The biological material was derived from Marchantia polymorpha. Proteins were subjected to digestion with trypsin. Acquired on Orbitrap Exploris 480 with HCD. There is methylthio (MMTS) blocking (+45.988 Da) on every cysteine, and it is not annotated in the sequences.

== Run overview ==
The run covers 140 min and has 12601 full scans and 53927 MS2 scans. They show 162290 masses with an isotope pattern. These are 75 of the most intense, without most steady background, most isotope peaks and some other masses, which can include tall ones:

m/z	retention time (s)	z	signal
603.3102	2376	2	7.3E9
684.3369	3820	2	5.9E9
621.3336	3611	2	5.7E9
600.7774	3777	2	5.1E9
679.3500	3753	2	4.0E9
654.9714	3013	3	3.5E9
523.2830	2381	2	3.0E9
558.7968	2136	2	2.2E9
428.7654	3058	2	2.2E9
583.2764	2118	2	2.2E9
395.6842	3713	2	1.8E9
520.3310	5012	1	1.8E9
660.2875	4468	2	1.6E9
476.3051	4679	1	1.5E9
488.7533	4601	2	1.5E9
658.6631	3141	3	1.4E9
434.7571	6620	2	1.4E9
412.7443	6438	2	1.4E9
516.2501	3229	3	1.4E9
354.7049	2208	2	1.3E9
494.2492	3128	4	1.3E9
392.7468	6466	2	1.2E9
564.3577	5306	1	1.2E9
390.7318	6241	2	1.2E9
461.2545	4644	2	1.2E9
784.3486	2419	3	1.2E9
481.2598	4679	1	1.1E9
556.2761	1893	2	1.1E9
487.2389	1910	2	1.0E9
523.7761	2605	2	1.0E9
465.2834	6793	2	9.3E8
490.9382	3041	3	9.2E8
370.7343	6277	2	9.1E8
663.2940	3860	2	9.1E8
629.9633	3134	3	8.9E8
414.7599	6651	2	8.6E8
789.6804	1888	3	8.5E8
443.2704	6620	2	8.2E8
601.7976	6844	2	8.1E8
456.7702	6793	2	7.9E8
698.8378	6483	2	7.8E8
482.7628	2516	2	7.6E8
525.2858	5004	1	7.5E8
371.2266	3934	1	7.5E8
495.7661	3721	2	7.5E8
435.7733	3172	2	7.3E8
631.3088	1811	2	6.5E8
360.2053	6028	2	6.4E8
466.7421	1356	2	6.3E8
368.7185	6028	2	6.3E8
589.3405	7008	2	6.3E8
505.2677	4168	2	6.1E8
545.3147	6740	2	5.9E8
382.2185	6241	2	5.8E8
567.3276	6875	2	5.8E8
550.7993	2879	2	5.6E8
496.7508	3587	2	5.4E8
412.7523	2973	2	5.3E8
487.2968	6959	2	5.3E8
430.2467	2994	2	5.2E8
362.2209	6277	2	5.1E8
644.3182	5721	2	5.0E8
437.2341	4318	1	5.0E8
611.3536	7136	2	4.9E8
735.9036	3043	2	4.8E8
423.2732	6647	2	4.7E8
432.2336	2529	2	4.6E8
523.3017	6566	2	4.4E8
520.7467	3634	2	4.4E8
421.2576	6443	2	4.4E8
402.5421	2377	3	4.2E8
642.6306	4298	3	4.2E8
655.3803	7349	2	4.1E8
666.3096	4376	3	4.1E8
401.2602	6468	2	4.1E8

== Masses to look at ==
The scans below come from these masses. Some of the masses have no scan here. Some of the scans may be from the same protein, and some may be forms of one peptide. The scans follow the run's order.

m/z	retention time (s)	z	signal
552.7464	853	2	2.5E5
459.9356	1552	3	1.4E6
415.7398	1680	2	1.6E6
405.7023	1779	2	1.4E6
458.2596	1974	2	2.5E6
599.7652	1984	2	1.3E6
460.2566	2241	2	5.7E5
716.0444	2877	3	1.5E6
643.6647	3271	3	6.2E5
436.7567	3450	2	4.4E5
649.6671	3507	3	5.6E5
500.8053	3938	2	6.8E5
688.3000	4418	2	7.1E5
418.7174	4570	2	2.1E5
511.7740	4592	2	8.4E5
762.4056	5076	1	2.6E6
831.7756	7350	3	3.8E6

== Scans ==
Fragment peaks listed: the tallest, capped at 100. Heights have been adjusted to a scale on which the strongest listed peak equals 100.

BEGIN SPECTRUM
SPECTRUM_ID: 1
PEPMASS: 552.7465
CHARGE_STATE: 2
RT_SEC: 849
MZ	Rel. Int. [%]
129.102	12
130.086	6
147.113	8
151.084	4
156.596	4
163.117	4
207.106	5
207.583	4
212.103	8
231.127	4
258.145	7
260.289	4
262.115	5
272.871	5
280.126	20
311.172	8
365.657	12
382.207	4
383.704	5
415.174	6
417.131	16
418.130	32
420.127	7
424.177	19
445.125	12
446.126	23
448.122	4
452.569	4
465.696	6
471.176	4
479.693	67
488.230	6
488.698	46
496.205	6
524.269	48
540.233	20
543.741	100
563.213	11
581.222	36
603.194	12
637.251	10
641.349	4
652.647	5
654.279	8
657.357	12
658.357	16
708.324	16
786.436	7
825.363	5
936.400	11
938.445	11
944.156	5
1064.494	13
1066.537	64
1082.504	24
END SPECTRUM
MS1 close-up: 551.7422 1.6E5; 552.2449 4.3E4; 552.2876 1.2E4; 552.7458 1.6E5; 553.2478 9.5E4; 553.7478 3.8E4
Fragment matches: none
Leading candidate: not identified

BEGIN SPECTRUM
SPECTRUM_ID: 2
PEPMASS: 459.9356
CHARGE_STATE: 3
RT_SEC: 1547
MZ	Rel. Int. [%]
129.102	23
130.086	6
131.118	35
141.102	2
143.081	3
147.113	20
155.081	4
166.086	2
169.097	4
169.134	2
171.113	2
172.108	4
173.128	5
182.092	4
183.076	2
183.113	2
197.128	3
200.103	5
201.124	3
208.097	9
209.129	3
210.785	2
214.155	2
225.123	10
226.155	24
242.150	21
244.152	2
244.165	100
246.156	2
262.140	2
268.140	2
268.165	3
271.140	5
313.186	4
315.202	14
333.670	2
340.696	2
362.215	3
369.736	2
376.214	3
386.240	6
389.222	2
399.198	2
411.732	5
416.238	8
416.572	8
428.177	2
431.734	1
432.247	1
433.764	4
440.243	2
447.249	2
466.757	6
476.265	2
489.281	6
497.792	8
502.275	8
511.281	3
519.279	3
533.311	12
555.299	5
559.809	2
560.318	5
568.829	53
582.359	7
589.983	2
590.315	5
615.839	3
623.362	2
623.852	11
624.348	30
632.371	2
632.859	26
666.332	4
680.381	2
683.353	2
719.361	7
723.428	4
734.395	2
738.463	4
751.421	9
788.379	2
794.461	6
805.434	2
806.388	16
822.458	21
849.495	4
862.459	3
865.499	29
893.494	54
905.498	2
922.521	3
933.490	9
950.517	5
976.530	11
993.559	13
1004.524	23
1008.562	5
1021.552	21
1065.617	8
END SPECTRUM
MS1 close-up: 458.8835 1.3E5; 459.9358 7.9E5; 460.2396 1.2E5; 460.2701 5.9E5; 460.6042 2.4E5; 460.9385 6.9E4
Fragment matches: y1 +K at 147.113; y2 +P at 244.165; y3 +A at 315.202; y4 +A at 386.240; y6 +PV at 582.359; y7 +R at 738.463; y7++ at 369.736; y8++ +Q at 433.764; y9++ +Q at 497.792; y10 +A at 1065.617; y10++ at 533.311; y11++ +A at 568.829; y12++ +Q at 632.859; b2 +IQ at 242.150; b3 +A at 313.186; b8 at 893.494; b8++ at 447.249; y1-H2O at 129.102; y1-NH3 at 130.086; y2-H2O at 226.155; y8-NH3 at 849.495; y9-NH3++ at 489.281; y11-NH3++ at 560.318; y12-NH3++ at 624.348; b2-NH3 at 225.123; a2 at 214.155; a8 at 865.499; int AP-CO at 141.102; int AA at 143.081; int AP at 169.097; int PV-CO at 169.134; int VA at 171.113; int QA-CO at 172.108; int PV at 197.128; int QA at 200.103; int PVA at 268.165; int QAA at 271.140; int QAAQ at 399.198
Leading candidate: IQAAQQRPVAAPK
Conf.: high
From: Protein kinase domain-containing protein (AXG93_4751s1060, A0A176VFW1)

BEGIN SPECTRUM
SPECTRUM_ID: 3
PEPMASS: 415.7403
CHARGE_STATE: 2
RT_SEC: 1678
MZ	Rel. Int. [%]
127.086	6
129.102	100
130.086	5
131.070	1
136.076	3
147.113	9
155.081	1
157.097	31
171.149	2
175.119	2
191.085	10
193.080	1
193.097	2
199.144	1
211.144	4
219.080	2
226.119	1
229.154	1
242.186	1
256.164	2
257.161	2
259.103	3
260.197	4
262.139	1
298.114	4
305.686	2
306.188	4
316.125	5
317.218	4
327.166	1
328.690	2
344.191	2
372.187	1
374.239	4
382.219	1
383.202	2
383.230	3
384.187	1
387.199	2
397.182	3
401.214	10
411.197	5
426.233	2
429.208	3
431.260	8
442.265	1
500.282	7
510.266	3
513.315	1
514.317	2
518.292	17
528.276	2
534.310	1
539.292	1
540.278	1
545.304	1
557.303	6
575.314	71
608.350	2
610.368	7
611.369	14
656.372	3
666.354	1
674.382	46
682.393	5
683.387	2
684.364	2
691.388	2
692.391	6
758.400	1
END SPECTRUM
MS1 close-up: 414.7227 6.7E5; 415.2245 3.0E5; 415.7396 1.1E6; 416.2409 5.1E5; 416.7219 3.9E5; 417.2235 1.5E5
Fragment matches: y1 +K at 147.113; y2 +I at 260.197; y3 +G at 317.218; y4 +G at 374.239; y5 +G at 431.260; y6 +S at 518.292; y7 +G at 575.314; y8 +V at 674.382; b2 +GV at 157.097; b3 +V at 256.164; b9 at 684.364; y1-NH3 at 130.086; y2-H2O at 242.186; y6-H2O at 500.282; y7-H2O at 557.303; y8-H2O at 656.372; y8-H2O++ at 328.690; b9-H2O at 666.354; a2 at 129.102; int VV-CO at 171.149; int VV at 199.144; int GSGG at 259.103
Leading candidate: GVVGSGGGIK
Conf.: high
From: Protein kinase domain-containing protein (AXG93_4751s1060, A0A176VFW1)

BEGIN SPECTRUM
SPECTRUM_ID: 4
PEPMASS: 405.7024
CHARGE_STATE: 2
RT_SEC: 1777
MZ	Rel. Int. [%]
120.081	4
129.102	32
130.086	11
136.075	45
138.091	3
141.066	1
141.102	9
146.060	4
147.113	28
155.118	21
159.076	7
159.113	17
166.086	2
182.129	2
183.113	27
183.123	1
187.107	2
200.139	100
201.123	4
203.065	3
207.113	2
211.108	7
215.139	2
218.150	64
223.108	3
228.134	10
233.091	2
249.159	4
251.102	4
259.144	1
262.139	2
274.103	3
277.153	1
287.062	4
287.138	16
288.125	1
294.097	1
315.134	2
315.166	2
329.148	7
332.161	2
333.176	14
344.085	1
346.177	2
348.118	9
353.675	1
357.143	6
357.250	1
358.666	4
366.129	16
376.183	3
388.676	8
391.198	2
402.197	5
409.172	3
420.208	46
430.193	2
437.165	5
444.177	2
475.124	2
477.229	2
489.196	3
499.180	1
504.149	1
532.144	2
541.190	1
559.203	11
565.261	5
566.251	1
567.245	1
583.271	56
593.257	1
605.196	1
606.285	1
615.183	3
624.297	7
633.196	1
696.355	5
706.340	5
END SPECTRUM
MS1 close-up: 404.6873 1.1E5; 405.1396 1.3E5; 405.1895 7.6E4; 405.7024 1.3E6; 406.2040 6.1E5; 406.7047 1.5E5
Fragment matches: y1 +K at 147.113; y2 +A at 218.150; y3 +D at 333.176; y4 +S at 420.208; y5 +Y at 583.271; y6 +L at 696.355; b2 +NL at 228.134; b3 +Y at 391.198; b5 +SD at 593.257; y1-H2O at 129.102; y1-NH3 at 130.086; y2-NH3 at 201.123; y3-H2O at 315.166; y4-H2O at 402.197; y5-H2O at 565.261; b2-NH3 at 211.108; a2 at 200.139; int SD at 203.065; int YS-CO at 223.108; int YS-H2O at 233.091; int LY-CO at 249.159; int YS at 251.102; int SDA at 274.103; int LY at 277.153; int YSD-H2O at 348.118; int YSD at 366.129; int YSDA at 437.165; imm. Y at 136.075
Leading candidate: NLYSDAK
Conf.: high
From: Thiamine thiazole synthase, chloroplastic (THI1, A0A176WS53)

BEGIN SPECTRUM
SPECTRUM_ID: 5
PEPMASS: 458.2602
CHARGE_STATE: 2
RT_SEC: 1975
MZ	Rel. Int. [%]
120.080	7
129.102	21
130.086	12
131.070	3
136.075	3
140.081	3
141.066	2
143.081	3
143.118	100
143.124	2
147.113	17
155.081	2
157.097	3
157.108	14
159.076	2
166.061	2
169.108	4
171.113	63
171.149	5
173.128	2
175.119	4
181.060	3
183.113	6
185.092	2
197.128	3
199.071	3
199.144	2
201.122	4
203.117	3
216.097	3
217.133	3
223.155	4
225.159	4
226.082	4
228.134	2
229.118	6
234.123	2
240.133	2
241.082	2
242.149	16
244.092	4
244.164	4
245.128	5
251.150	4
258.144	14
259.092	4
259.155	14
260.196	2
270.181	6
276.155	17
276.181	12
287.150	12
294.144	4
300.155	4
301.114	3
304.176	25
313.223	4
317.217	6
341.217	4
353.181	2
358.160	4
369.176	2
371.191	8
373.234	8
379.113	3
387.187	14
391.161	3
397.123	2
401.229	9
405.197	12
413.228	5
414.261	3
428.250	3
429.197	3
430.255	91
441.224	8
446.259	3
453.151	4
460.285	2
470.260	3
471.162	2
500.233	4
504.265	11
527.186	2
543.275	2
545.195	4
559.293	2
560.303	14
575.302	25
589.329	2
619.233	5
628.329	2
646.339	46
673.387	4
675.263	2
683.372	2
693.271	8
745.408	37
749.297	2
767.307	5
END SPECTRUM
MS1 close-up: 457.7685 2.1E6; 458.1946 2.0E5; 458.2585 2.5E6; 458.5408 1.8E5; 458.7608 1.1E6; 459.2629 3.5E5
Fragment matches: none
Leading candidate: not identified

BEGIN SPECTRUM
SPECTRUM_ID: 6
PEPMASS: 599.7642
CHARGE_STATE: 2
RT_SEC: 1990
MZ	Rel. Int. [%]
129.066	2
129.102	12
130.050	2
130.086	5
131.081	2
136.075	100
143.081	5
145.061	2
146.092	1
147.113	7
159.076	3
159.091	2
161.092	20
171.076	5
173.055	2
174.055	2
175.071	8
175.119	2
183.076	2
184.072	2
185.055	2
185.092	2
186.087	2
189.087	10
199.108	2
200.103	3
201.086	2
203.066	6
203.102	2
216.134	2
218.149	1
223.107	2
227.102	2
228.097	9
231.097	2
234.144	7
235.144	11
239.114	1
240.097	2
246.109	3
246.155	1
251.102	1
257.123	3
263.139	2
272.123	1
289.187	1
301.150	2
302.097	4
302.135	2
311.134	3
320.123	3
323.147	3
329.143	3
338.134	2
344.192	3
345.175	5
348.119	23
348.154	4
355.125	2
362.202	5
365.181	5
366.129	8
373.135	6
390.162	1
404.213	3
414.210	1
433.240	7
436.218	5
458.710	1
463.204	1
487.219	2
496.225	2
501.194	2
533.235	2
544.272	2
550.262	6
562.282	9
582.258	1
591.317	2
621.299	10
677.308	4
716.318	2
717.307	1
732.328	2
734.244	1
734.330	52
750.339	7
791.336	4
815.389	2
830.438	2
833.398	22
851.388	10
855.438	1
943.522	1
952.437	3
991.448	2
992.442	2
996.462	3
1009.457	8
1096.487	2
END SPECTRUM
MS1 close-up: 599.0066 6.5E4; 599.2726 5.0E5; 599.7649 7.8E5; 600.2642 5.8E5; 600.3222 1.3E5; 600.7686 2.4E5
Fragment matches: none
Leading candidate: no peptide assigned

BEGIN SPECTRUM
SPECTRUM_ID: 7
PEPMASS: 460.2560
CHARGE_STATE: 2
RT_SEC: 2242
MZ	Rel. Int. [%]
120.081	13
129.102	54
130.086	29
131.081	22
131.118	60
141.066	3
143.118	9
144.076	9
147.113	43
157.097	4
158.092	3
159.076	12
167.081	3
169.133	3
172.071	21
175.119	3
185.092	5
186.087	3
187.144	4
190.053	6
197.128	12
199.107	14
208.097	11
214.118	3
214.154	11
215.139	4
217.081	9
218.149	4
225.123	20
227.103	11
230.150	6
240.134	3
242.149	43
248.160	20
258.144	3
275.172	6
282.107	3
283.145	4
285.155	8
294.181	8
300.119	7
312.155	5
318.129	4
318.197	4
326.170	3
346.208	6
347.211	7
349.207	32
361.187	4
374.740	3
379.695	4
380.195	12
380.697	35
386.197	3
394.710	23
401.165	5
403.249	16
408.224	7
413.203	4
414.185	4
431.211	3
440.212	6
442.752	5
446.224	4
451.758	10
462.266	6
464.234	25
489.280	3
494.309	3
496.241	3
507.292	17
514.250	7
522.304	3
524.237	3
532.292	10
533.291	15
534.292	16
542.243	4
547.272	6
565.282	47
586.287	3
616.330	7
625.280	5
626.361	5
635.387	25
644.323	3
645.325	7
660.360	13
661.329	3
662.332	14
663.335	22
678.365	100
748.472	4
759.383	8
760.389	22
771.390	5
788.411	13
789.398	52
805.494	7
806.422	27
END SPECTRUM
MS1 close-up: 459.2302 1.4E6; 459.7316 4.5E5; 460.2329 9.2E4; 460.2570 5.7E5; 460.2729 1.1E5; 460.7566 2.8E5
Fragment matches: y1 +K at 147.113; y2 +T at 248.160; y3 +T at 349.207; y4 +D at 464.234; y5 +T at 565.282; y5++ at 283.145; y6 +L at 678.365; y7 +Q at 806.422; b2 +IQ at 242.149; y1-H2O at 129.102; y1-NH3 at 130.086; y2-H2O at 230.150; y4-H2O at 446.224; y5-H2O at 547.272; y6-H2O at 660.360; y7-H2O at 788.411; y7-NH3 at 789.398; y7-H2O++ at 394.710; b2-NH3 at 225.123; a2 at 214.154; int LT-CO at 187.144; int LT-H2O at 197.128; int LT at 215.139; int TD at 217.081; int TDT-H2O at 300.119; int TDT at 318.129; int LTDT at 431.211
Leading candidate: IQLTDTTK
Conf.: high
From: 1-phosphatidylinositol-4-phosphate 5-kinase (AXG93_1762s1080, A0A176W926)
Apparently also in the isolation window: NGIKVNFK (2+), giving b2 at 172.071; b3 at 285.155; y2 at 294.181; y3 at 408.224; y4 at 507.292; b6 at 626.361; y5 at 635.387; y6 at 748.472; y7 at 805.494

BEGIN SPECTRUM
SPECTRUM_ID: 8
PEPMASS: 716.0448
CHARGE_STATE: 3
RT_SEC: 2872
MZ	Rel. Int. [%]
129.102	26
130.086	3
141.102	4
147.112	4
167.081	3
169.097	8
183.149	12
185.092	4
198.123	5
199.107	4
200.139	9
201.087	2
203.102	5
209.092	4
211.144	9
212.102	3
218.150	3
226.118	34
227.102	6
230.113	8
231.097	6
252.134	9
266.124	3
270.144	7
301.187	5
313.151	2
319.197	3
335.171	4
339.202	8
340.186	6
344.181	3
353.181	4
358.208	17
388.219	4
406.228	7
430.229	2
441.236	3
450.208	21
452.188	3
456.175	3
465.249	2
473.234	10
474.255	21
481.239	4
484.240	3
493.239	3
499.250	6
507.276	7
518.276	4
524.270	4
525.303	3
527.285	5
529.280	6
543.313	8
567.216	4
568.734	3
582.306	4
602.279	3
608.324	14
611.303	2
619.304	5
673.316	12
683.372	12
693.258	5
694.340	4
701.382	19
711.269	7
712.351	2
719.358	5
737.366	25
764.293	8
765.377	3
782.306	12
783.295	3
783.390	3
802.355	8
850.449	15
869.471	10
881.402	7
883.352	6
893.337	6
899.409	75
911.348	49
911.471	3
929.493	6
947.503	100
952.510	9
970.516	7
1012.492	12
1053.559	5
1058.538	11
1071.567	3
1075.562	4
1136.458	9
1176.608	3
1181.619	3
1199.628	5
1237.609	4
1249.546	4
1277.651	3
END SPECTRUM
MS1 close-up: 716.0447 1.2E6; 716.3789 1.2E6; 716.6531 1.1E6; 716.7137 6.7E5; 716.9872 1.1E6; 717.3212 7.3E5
Fragment matches: y1 +K at 147.112; y2 +A at 218.150; y3 +T at 319.197; y4 +S at 406.228; y5 +T at 507.276; y6 +T at 608.324; y7 +E at 737.366; y8 +L at 850.449; y9 +P at 947.503; y9++ at 474.255; y10 +Q at 1075.562; y11 +T at 1176.608; y12 +T at 1277.651; b2 +AK at 200.139; b3 +T at 301.187; b4 +E at 430.229; b5 +I at 543.313; b7 +GT at 701.382; b9 +PA at 869.471; b10 +T at 970.516; b11 +T at 1071.567; b12 +Q at 1199.628; y1-H2O at 129.102; y1-NH3 at 130.086; y4-H2O at 388.219; y7-H2O at 719.358; y9-H2O at 929.493; y9-H2O++ at 465.249; y10-NH3 at 1058.538; y10-H2O++ at 529.280; b5-H2O at 525.303; b7-H2O at 683.372; b10-H2O at 952.510; b11-H2O at 1053.559; b11-H2O++ at 527.285; b12-H2O at 1181.619; int PA-CO at 141.102; int PA at 169.097; int PL-CO at 183.149; int TT-H2O at 185.092; int QP-CO at 198.123; int TP at 199.107; int TT at 203.102; int PL at 211.144; int TQ-H2O at 212.102; int QP at 226.118; int TQ at 230.113; int TE at 231.097; int TPA-H2O at 252.134; int TPA at 270.144; int QPL at 339.202; int PLE at 340.186; int TEI at 344.181; int PLET at 441.236; int PATTQ at 499.250
Leading candidate: AKTEIGTPATTQPLETTSTAK
Conf.: high
From: Protein kinase domain-containing protein (AXG93_4751s1060, A0A176VFW1)

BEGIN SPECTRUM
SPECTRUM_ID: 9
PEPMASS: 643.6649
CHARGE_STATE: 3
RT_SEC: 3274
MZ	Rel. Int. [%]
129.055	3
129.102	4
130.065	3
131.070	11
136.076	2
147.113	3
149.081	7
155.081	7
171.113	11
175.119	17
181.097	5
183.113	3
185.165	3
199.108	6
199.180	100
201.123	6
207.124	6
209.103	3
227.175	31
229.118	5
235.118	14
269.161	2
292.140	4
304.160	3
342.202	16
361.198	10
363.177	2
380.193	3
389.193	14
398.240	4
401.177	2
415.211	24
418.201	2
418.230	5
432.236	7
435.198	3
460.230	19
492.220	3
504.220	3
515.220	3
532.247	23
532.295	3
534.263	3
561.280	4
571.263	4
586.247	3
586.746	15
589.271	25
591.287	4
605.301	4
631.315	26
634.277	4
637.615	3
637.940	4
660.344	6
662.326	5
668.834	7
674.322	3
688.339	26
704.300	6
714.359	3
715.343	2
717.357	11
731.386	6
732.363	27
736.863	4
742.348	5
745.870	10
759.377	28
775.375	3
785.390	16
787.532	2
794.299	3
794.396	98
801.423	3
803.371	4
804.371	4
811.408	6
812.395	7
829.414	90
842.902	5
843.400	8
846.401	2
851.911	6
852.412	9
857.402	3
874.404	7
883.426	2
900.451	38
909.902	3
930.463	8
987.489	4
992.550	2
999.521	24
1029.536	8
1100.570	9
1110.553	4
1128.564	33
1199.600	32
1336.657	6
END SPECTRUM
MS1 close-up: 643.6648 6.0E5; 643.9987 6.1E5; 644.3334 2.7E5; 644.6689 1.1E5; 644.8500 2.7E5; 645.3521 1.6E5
Fragment matches: y1 +R at 175.119; y2 +E at 304.160; y3 +N at 418.201; y4 +N at 532.247; y5 +V at 631.315; y6 +T at 732.363; y7 +P at 829.414; y7++ at 415.211; y8 +A at 900.451; y9 +V at 999.521; y10 +E at 1128.564; y11 +A at 1199.600; y12 +H at 1336.657; y12++ at 668.834; y13++ +P at 717.357; y14++ +G at 745.870; y15++ +P at 794.396; y16++ +D at 851.911; b2 +LL at 227.175; b3 +D at 342.202; b8 at 801.423; b9 +E at 930.463; b10 +V at 1029.536; b11 +A at 1100.570; y3-NH3 at 401.177; y4-NH3 at 515.220; y7-H2O at 811.408; y7-NH3 at 812.395; y8-NH3 at 883.426; y10-H2O at 1110.553; y14-H2O++ at 736.863; y15-H2O++ at 785.390; y16-H2O++ at 842.902; y16-NH3++ at 843.400; a2 at 199.180; int PG at 155.081; int VA at 171.113; int PT-H2O at 181.097; int TV-H2O at 183.113; int PT at 199.108; int TV at 201.123; int PH-CO at 207.124; int HA at 209.103; int LD at 229.118; int PH at 235.118; int GPH at 292.140; int GPHA at 363.177; int PGPH at 389.193; int PHAE at 435.198; int PGPHA at 460.230; int PHAEV at 534.263; int PGPHAE at 589.271; int PHAEVA at 605.301; y16++ isotope at 852.412
Leading candidate: LLDPGPHAEVAPTVNNER
Conf.: high
From: 1-phosphatidylinositol-4-phosphate 5-kinase (AXG93_1762s1080, A0A176W926)

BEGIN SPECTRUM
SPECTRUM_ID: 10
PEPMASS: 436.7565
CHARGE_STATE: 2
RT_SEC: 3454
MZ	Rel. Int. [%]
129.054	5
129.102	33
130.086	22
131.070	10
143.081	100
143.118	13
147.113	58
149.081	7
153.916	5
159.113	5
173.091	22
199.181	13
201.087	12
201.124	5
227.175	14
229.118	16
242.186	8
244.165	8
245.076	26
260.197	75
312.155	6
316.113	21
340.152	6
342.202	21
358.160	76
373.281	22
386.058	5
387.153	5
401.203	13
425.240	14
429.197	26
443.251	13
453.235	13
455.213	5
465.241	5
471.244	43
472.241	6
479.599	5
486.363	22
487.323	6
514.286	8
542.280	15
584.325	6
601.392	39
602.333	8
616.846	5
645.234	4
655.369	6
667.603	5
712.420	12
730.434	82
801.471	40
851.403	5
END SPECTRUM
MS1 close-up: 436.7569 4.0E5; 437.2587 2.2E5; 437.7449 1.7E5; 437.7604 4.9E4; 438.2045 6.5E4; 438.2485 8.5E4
Fragment matches: y1 +K at 147.113; y2 +I at 260.197; y3 +I at 373.281; y4 +L at 486.363; y5 +D at 601.392; y6 +E at 730.434; y7 +A at 801.471; b2 +AA at 143.081; b4 +ED at 387.153; y1-H2O at 129.102; y1-NH3 at 130.086; y2-H2O at 242.186; y6-H2O at 712.420; int AE-CO at 173.091; int LI-CO at 199.181; int AE at 201.087; int DL-CO at 201.124; int LI at 227.175; int DL at 229.118; int ED at 245.076; int AED at 316.113; int EDL-H2O at 340.152; int DLI at 342.202; int EDL at 358.160; int AEDL at 429.197; int EDLI at 471.244
Leading candidate: AAEDLIIK
Conf.: high
From: Thiamine thiazole synthase, chloroplastic (THI1, A0A176WS53)

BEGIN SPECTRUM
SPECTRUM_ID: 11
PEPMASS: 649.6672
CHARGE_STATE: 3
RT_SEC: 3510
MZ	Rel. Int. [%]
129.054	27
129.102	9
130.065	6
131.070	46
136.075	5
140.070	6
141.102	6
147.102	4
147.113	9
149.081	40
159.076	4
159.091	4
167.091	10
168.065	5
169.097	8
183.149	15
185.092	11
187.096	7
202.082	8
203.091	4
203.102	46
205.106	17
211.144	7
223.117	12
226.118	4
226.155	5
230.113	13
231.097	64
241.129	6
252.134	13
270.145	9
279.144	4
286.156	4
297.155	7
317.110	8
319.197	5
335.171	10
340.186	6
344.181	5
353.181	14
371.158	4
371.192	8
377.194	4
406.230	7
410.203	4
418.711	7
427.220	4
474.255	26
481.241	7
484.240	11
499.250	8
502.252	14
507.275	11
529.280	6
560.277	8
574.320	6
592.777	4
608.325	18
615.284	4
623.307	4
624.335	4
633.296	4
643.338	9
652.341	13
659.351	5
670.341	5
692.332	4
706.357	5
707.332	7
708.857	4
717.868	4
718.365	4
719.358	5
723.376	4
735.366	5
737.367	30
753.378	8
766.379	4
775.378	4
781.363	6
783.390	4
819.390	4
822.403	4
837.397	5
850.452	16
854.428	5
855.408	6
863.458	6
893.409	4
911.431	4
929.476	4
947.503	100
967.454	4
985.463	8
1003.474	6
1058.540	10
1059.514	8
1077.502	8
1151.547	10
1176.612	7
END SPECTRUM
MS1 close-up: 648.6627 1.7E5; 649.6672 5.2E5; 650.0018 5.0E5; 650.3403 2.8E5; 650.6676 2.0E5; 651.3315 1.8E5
Against scan 8, the neutral mass is about 199.13 Da lighter. Shared peaks include scan 8's y4, y5, y6, y7, y8, y9, y9++ and y11. Moved by the same mass: that scan's b4 to 231.097 (b2 here), b5 to 344.181 (b3 here), b7 to 502.252 (b5 here), b9 to 670.341 (b7 here).
Fragment matches: y1 +K at 147.113; y3 +TA at 319.197; y4 +S at 406.230; y5 +T at 507.275; y6 +T at 608.325; y7 +E at 737.367; y8 +L at 850.452; y9 +P at 947.503; y9++ at 474.255; y11 +TQ at 1176.612; y14++ +PAT at 723.376; b2 +TE at 231.097; b3 +I at 344.181; b5 +GT at 502.252; b7 +PA at 670.341; y1-H2O at 129.102; y7-H2O at 719.358; y10-NH3 at 1058.540; y10-H2O++ at 529.280; b5-H2O at 484.240; b8-H2O at 753.378; b9-H2O at 854.428; a2 at 203.102; int PA-CO at 141.102; int GT at 159.076; int PA at 169.097; int PL-CO at 183.149; int PL at 211.144; int QP at 226.118; int TQ at 230.113; int TPA-H2O at 252.134; int TPA at 270.145; int PLE at 340.186; int TPAT at 371.192; int PATTQ at 499.250
Leading candidate: TEIGTPATTQPLETTSTAK
Conf.: high
From: Protein kinase domain-containing protein (AXG93_4751s1060, A0A176VFW1)

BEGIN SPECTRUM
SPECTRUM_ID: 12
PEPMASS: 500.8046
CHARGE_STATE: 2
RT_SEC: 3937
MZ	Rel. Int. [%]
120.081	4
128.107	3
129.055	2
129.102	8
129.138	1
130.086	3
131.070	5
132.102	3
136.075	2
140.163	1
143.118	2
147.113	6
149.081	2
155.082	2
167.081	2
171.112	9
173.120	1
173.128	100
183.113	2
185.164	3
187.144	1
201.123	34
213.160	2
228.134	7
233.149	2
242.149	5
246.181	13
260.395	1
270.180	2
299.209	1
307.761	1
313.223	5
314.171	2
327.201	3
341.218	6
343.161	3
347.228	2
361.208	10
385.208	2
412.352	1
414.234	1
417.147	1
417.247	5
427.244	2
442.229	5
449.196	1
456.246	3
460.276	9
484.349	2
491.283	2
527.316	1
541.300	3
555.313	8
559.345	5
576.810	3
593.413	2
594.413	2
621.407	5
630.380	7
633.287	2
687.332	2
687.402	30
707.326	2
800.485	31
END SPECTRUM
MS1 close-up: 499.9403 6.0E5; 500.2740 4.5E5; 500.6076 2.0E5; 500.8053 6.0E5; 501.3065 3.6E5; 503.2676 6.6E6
Fragment matches: y1 +K at 147.113; y2 +V at 246.181; y3 +D at 361.208; y4 +V at 460.276; y5 +V at 559.345; y6 +A at 630.380; y7 +G at 687.402; y8 +I at 800.485; b2 +TV at 201.123; y1-H2O at 129.102; y1-NH3 at 130.086; b2-H2O at 183.113; a2 at 173.128; int IG-CO at 143.118; int IG at 171.112; int VI-CO at 185.164; int VI at 213.160; int GAV at 228.134; int IGA at 242.149; int VIG at 270.180; int VVD at 314.171; int GAVV at 327.201; int VIGA at 341.218; int AVVD at 385.208
Leading candidate: TVIGAVVDVK
Conf.: high
From: ATP synthase subunit beta (AXG93_1502s1050, A0A176WFE7)

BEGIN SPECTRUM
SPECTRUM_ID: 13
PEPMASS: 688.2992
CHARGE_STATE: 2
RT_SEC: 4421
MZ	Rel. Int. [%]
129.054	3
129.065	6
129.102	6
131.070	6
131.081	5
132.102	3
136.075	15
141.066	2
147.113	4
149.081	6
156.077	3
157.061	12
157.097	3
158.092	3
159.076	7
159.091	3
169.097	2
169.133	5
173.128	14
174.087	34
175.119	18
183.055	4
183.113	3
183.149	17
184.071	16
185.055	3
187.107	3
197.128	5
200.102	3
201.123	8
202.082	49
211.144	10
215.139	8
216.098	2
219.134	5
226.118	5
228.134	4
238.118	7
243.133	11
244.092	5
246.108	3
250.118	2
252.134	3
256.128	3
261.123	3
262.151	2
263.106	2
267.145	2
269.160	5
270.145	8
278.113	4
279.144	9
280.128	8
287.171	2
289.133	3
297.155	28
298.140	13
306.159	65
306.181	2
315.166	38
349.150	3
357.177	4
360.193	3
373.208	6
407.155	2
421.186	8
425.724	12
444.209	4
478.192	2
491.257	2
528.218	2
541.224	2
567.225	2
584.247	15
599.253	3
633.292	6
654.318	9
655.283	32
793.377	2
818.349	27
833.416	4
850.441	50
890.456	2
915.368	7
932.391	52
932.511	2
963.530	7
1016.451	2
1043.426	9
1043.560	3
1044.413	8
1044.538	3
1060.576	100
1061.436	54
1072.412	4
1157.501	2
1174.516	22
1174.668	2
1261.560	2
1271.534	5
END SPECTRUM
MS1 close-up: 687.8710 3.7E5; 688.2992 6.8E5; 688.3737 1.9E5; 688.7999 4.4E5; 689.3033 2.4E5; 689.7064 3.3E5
Fragment matches: y1 +R at 175.119; y6 at 818.349; y7 +N at 932.391; y8 +E at 1061.436; y9 +L at 1174.516; y10 +S at 1261.560; b2 +NS at 202.082; b3 +L at 315.166; b4 +E at 444.209; y1-NH3 at 158.092; y7-NH3 at 915.368; y8-H2O at 1043.426; y8-NH3 at 1044.413; y9-NH3 at 1157.501; b2-H2O at 184.071; b2-NH3 at 185.055; b3-H2O at 297.155; b3-NH3 at 298.140; b5-NH3 at 541.224; a2 at 174.087; a3 at 287.171; int SL-CO at 173.128; int SL-H2O at 183.113; int SL at 201.123; int LE-CO at 215.139; int EN-CO at 216.098; int LE at 243.133; int EN at 244.092; int LEN at 357.177; imm. Y at 136.075
Leading candidate: NSLENFAYDM[Oxidation]R
Conf.: high
From: Uncharacterized protein (AXG93_163s1280, A0A176VEY1)
Apparently also in the isolation window: NSLPLPVYQSTR (2+), giving y4 at 491.257; y5 at 654.318; y7 at 850.441; y8 at 963.530; y9 at 1060.576

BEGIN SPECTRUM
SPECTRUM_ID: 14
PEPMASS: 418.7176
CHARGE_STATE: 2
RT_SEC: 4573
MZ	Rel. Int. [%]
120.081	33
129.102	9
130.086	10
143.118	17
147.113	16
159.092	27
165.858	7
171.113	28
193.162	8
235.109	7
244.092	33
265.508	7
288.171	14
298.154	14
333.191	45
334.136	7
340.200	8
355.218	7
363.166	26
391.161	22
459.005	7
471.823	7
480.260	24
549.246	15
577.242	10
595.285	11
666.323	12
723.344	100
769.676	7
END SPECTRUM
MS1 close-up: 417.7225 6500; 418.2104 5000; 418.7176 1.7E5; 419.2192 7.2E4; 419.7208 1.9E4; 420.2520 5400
Fragment matches: y1 +K at 147.113; y2 +W at 333.191; y3 +F at 480.260; y4 +D at 595.285; y5 +A at 666.323; y6 +G at 723.344; b2 +IG at 171.113; y1-H2O at 129.102; y1-NH3 at 130.086; a2 at 143.118; int GAD at 244.092; int GADF at 391.161; imm. F at 120.081; imm. W at 159.092
Leading candidate: IGADFWK
Conf.: high
From: H/ACA ribonucleoprotein complex non-core subunit NAF1 (AXG93_2255s1270, A0A176W7C2)

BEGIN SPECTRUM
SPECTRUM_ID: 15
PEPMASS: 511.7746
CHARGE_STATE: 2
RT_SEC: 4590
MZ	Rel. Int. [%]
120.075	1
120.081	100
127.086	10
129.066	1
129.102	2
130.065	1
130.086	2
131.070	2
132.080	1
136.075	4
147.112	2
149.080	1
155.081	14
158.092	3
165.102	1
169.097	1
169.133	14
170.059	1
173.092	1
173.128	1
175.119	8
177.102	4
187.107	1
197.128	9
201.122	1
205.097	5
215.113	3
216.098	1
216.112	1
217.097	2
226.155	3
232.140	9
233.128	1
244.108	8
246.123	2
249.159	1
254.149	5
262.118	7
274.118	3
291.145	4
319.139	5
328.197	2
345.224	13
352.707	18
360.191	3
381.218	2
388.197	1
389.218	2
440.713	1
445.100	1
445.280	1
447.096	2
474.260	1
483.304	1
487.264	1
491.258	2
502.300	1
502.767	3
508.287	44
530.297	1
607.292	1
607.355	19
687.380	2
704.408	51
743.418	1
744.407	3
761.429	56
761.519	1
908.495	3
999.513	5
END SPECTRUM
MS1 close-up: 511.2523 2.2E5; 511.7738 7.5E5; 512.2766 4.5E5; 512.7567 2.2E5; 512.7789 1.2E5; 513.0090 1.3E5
Fragment matches: y1 +R at 175.119; y2 +G at 232.140; y3 +L at 345.224; y4 +Y at 508.287; y5 +V at 607.355; y6 +P at 704.408; y6++ at 352.707; y7 +G at 761.429; y7++ at 381.218; y8 +F at 908.495; b3 +GGF at 262.118; b4 +G at 319.139; y1-NH3 at 158.092; y2-NH3 at 215.113; y3-NH3 at 328.197; y4-NH3 at 491.258; y6-NH3 at 687.380; y7-NH3 at 744.407; b3-H2O at 244.108; a4 at 291.145; precursor-H2O++ at 502.767; int GP-CO at 127.086; int GP at 155.081; int PV-CO at 169.133; int GF-CO at 177.102; int PV at 197.128; int GF at 205.097; int GPV at 254.149; int PVY at 360.191; int PVYLG at 530.297; imm. F at 120.081; imm. Y at 136.075
Leading candidate: GGFGPVYLGR
Conf.: high
From: a variant or close relative of Protein kinase domain-containing protein (AXG93_3472s1030, A0A176WMU2)

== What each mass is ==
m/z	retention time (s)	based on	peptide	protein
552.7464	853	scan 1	unknown	-
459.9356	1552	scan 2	IQAAQQRPVAAPK	Protein kinase domain-containing protein (A0A176VFW1)
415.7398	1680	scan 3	GVVGSGGGIK	Protein kinase domain-containing protein (A0A176VFW1)
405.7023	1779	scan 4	NLYSDAK	THI1
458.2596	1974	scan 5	unknown	-
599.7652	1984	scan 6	unknown	-
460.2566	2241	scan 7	IQLTDTTK	1-phosphatidylinositol-4-phosphate 5-kinase (A0A176W926)
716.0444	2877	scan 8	AKTEIGTPATTQPLETTSTAK	Protein kinase domain-containing protein (A0A176VFW1)
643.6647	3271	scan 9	LLDPGPHAEVAPTVNNER	1-phosphatidylinositol-4-phosphate 5-kinase (A0A176W926)
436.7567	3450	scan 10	AAEDLIIK	THI1
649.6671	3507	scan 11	TEIGTPATTQPLETTSTAK	Protein kinase domain-containing protein (A0A176VFW1)
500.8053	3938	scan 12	TVIGAVVDVK	ATP synthase subunit beta (A0A176WFE7)
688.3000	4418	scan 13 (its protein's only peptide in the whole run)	NSLENFAYDM[Oxidation]R	Uncharacterized protein (A0A176VEY1) (rests on one peptide)
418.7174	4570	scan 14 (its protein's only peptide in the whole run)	IGADFWK	H/ACA ribonucleoprotein complex non-core subunit NAF1 (A0A176W7C2) (rests on one peptide)
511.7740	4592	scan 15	GGFGPVYLGR	a variant or close relative of Protein kinase domain-containing protein (A0A176WMU2)
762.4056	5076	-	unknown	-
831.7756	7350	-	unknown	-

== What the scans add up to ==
- Scans 2, 3, 8 and 11: 4 peptides of Protein kinase domain-containing protein (AXG93_4751s1060, A0A176VFW1). These scans cover residues 7-16, 603-623 and 696-708 of its 834 residues.
- Scans 4 and 10: 2 peptides of Thiamine thiazole synthase, chloroplastic (THI1, A0A176WS53). These scans cover residues 54-60 and 196-203 of its 359 residues.
- Scans 7 and 9: 2 peptides of 1-phosphatidylinositol-4-phosphate 5-kinase (AXG93_1762s1080, A0A176W926). These scans cover residues 86-103 and 379-386 of its 973 residues.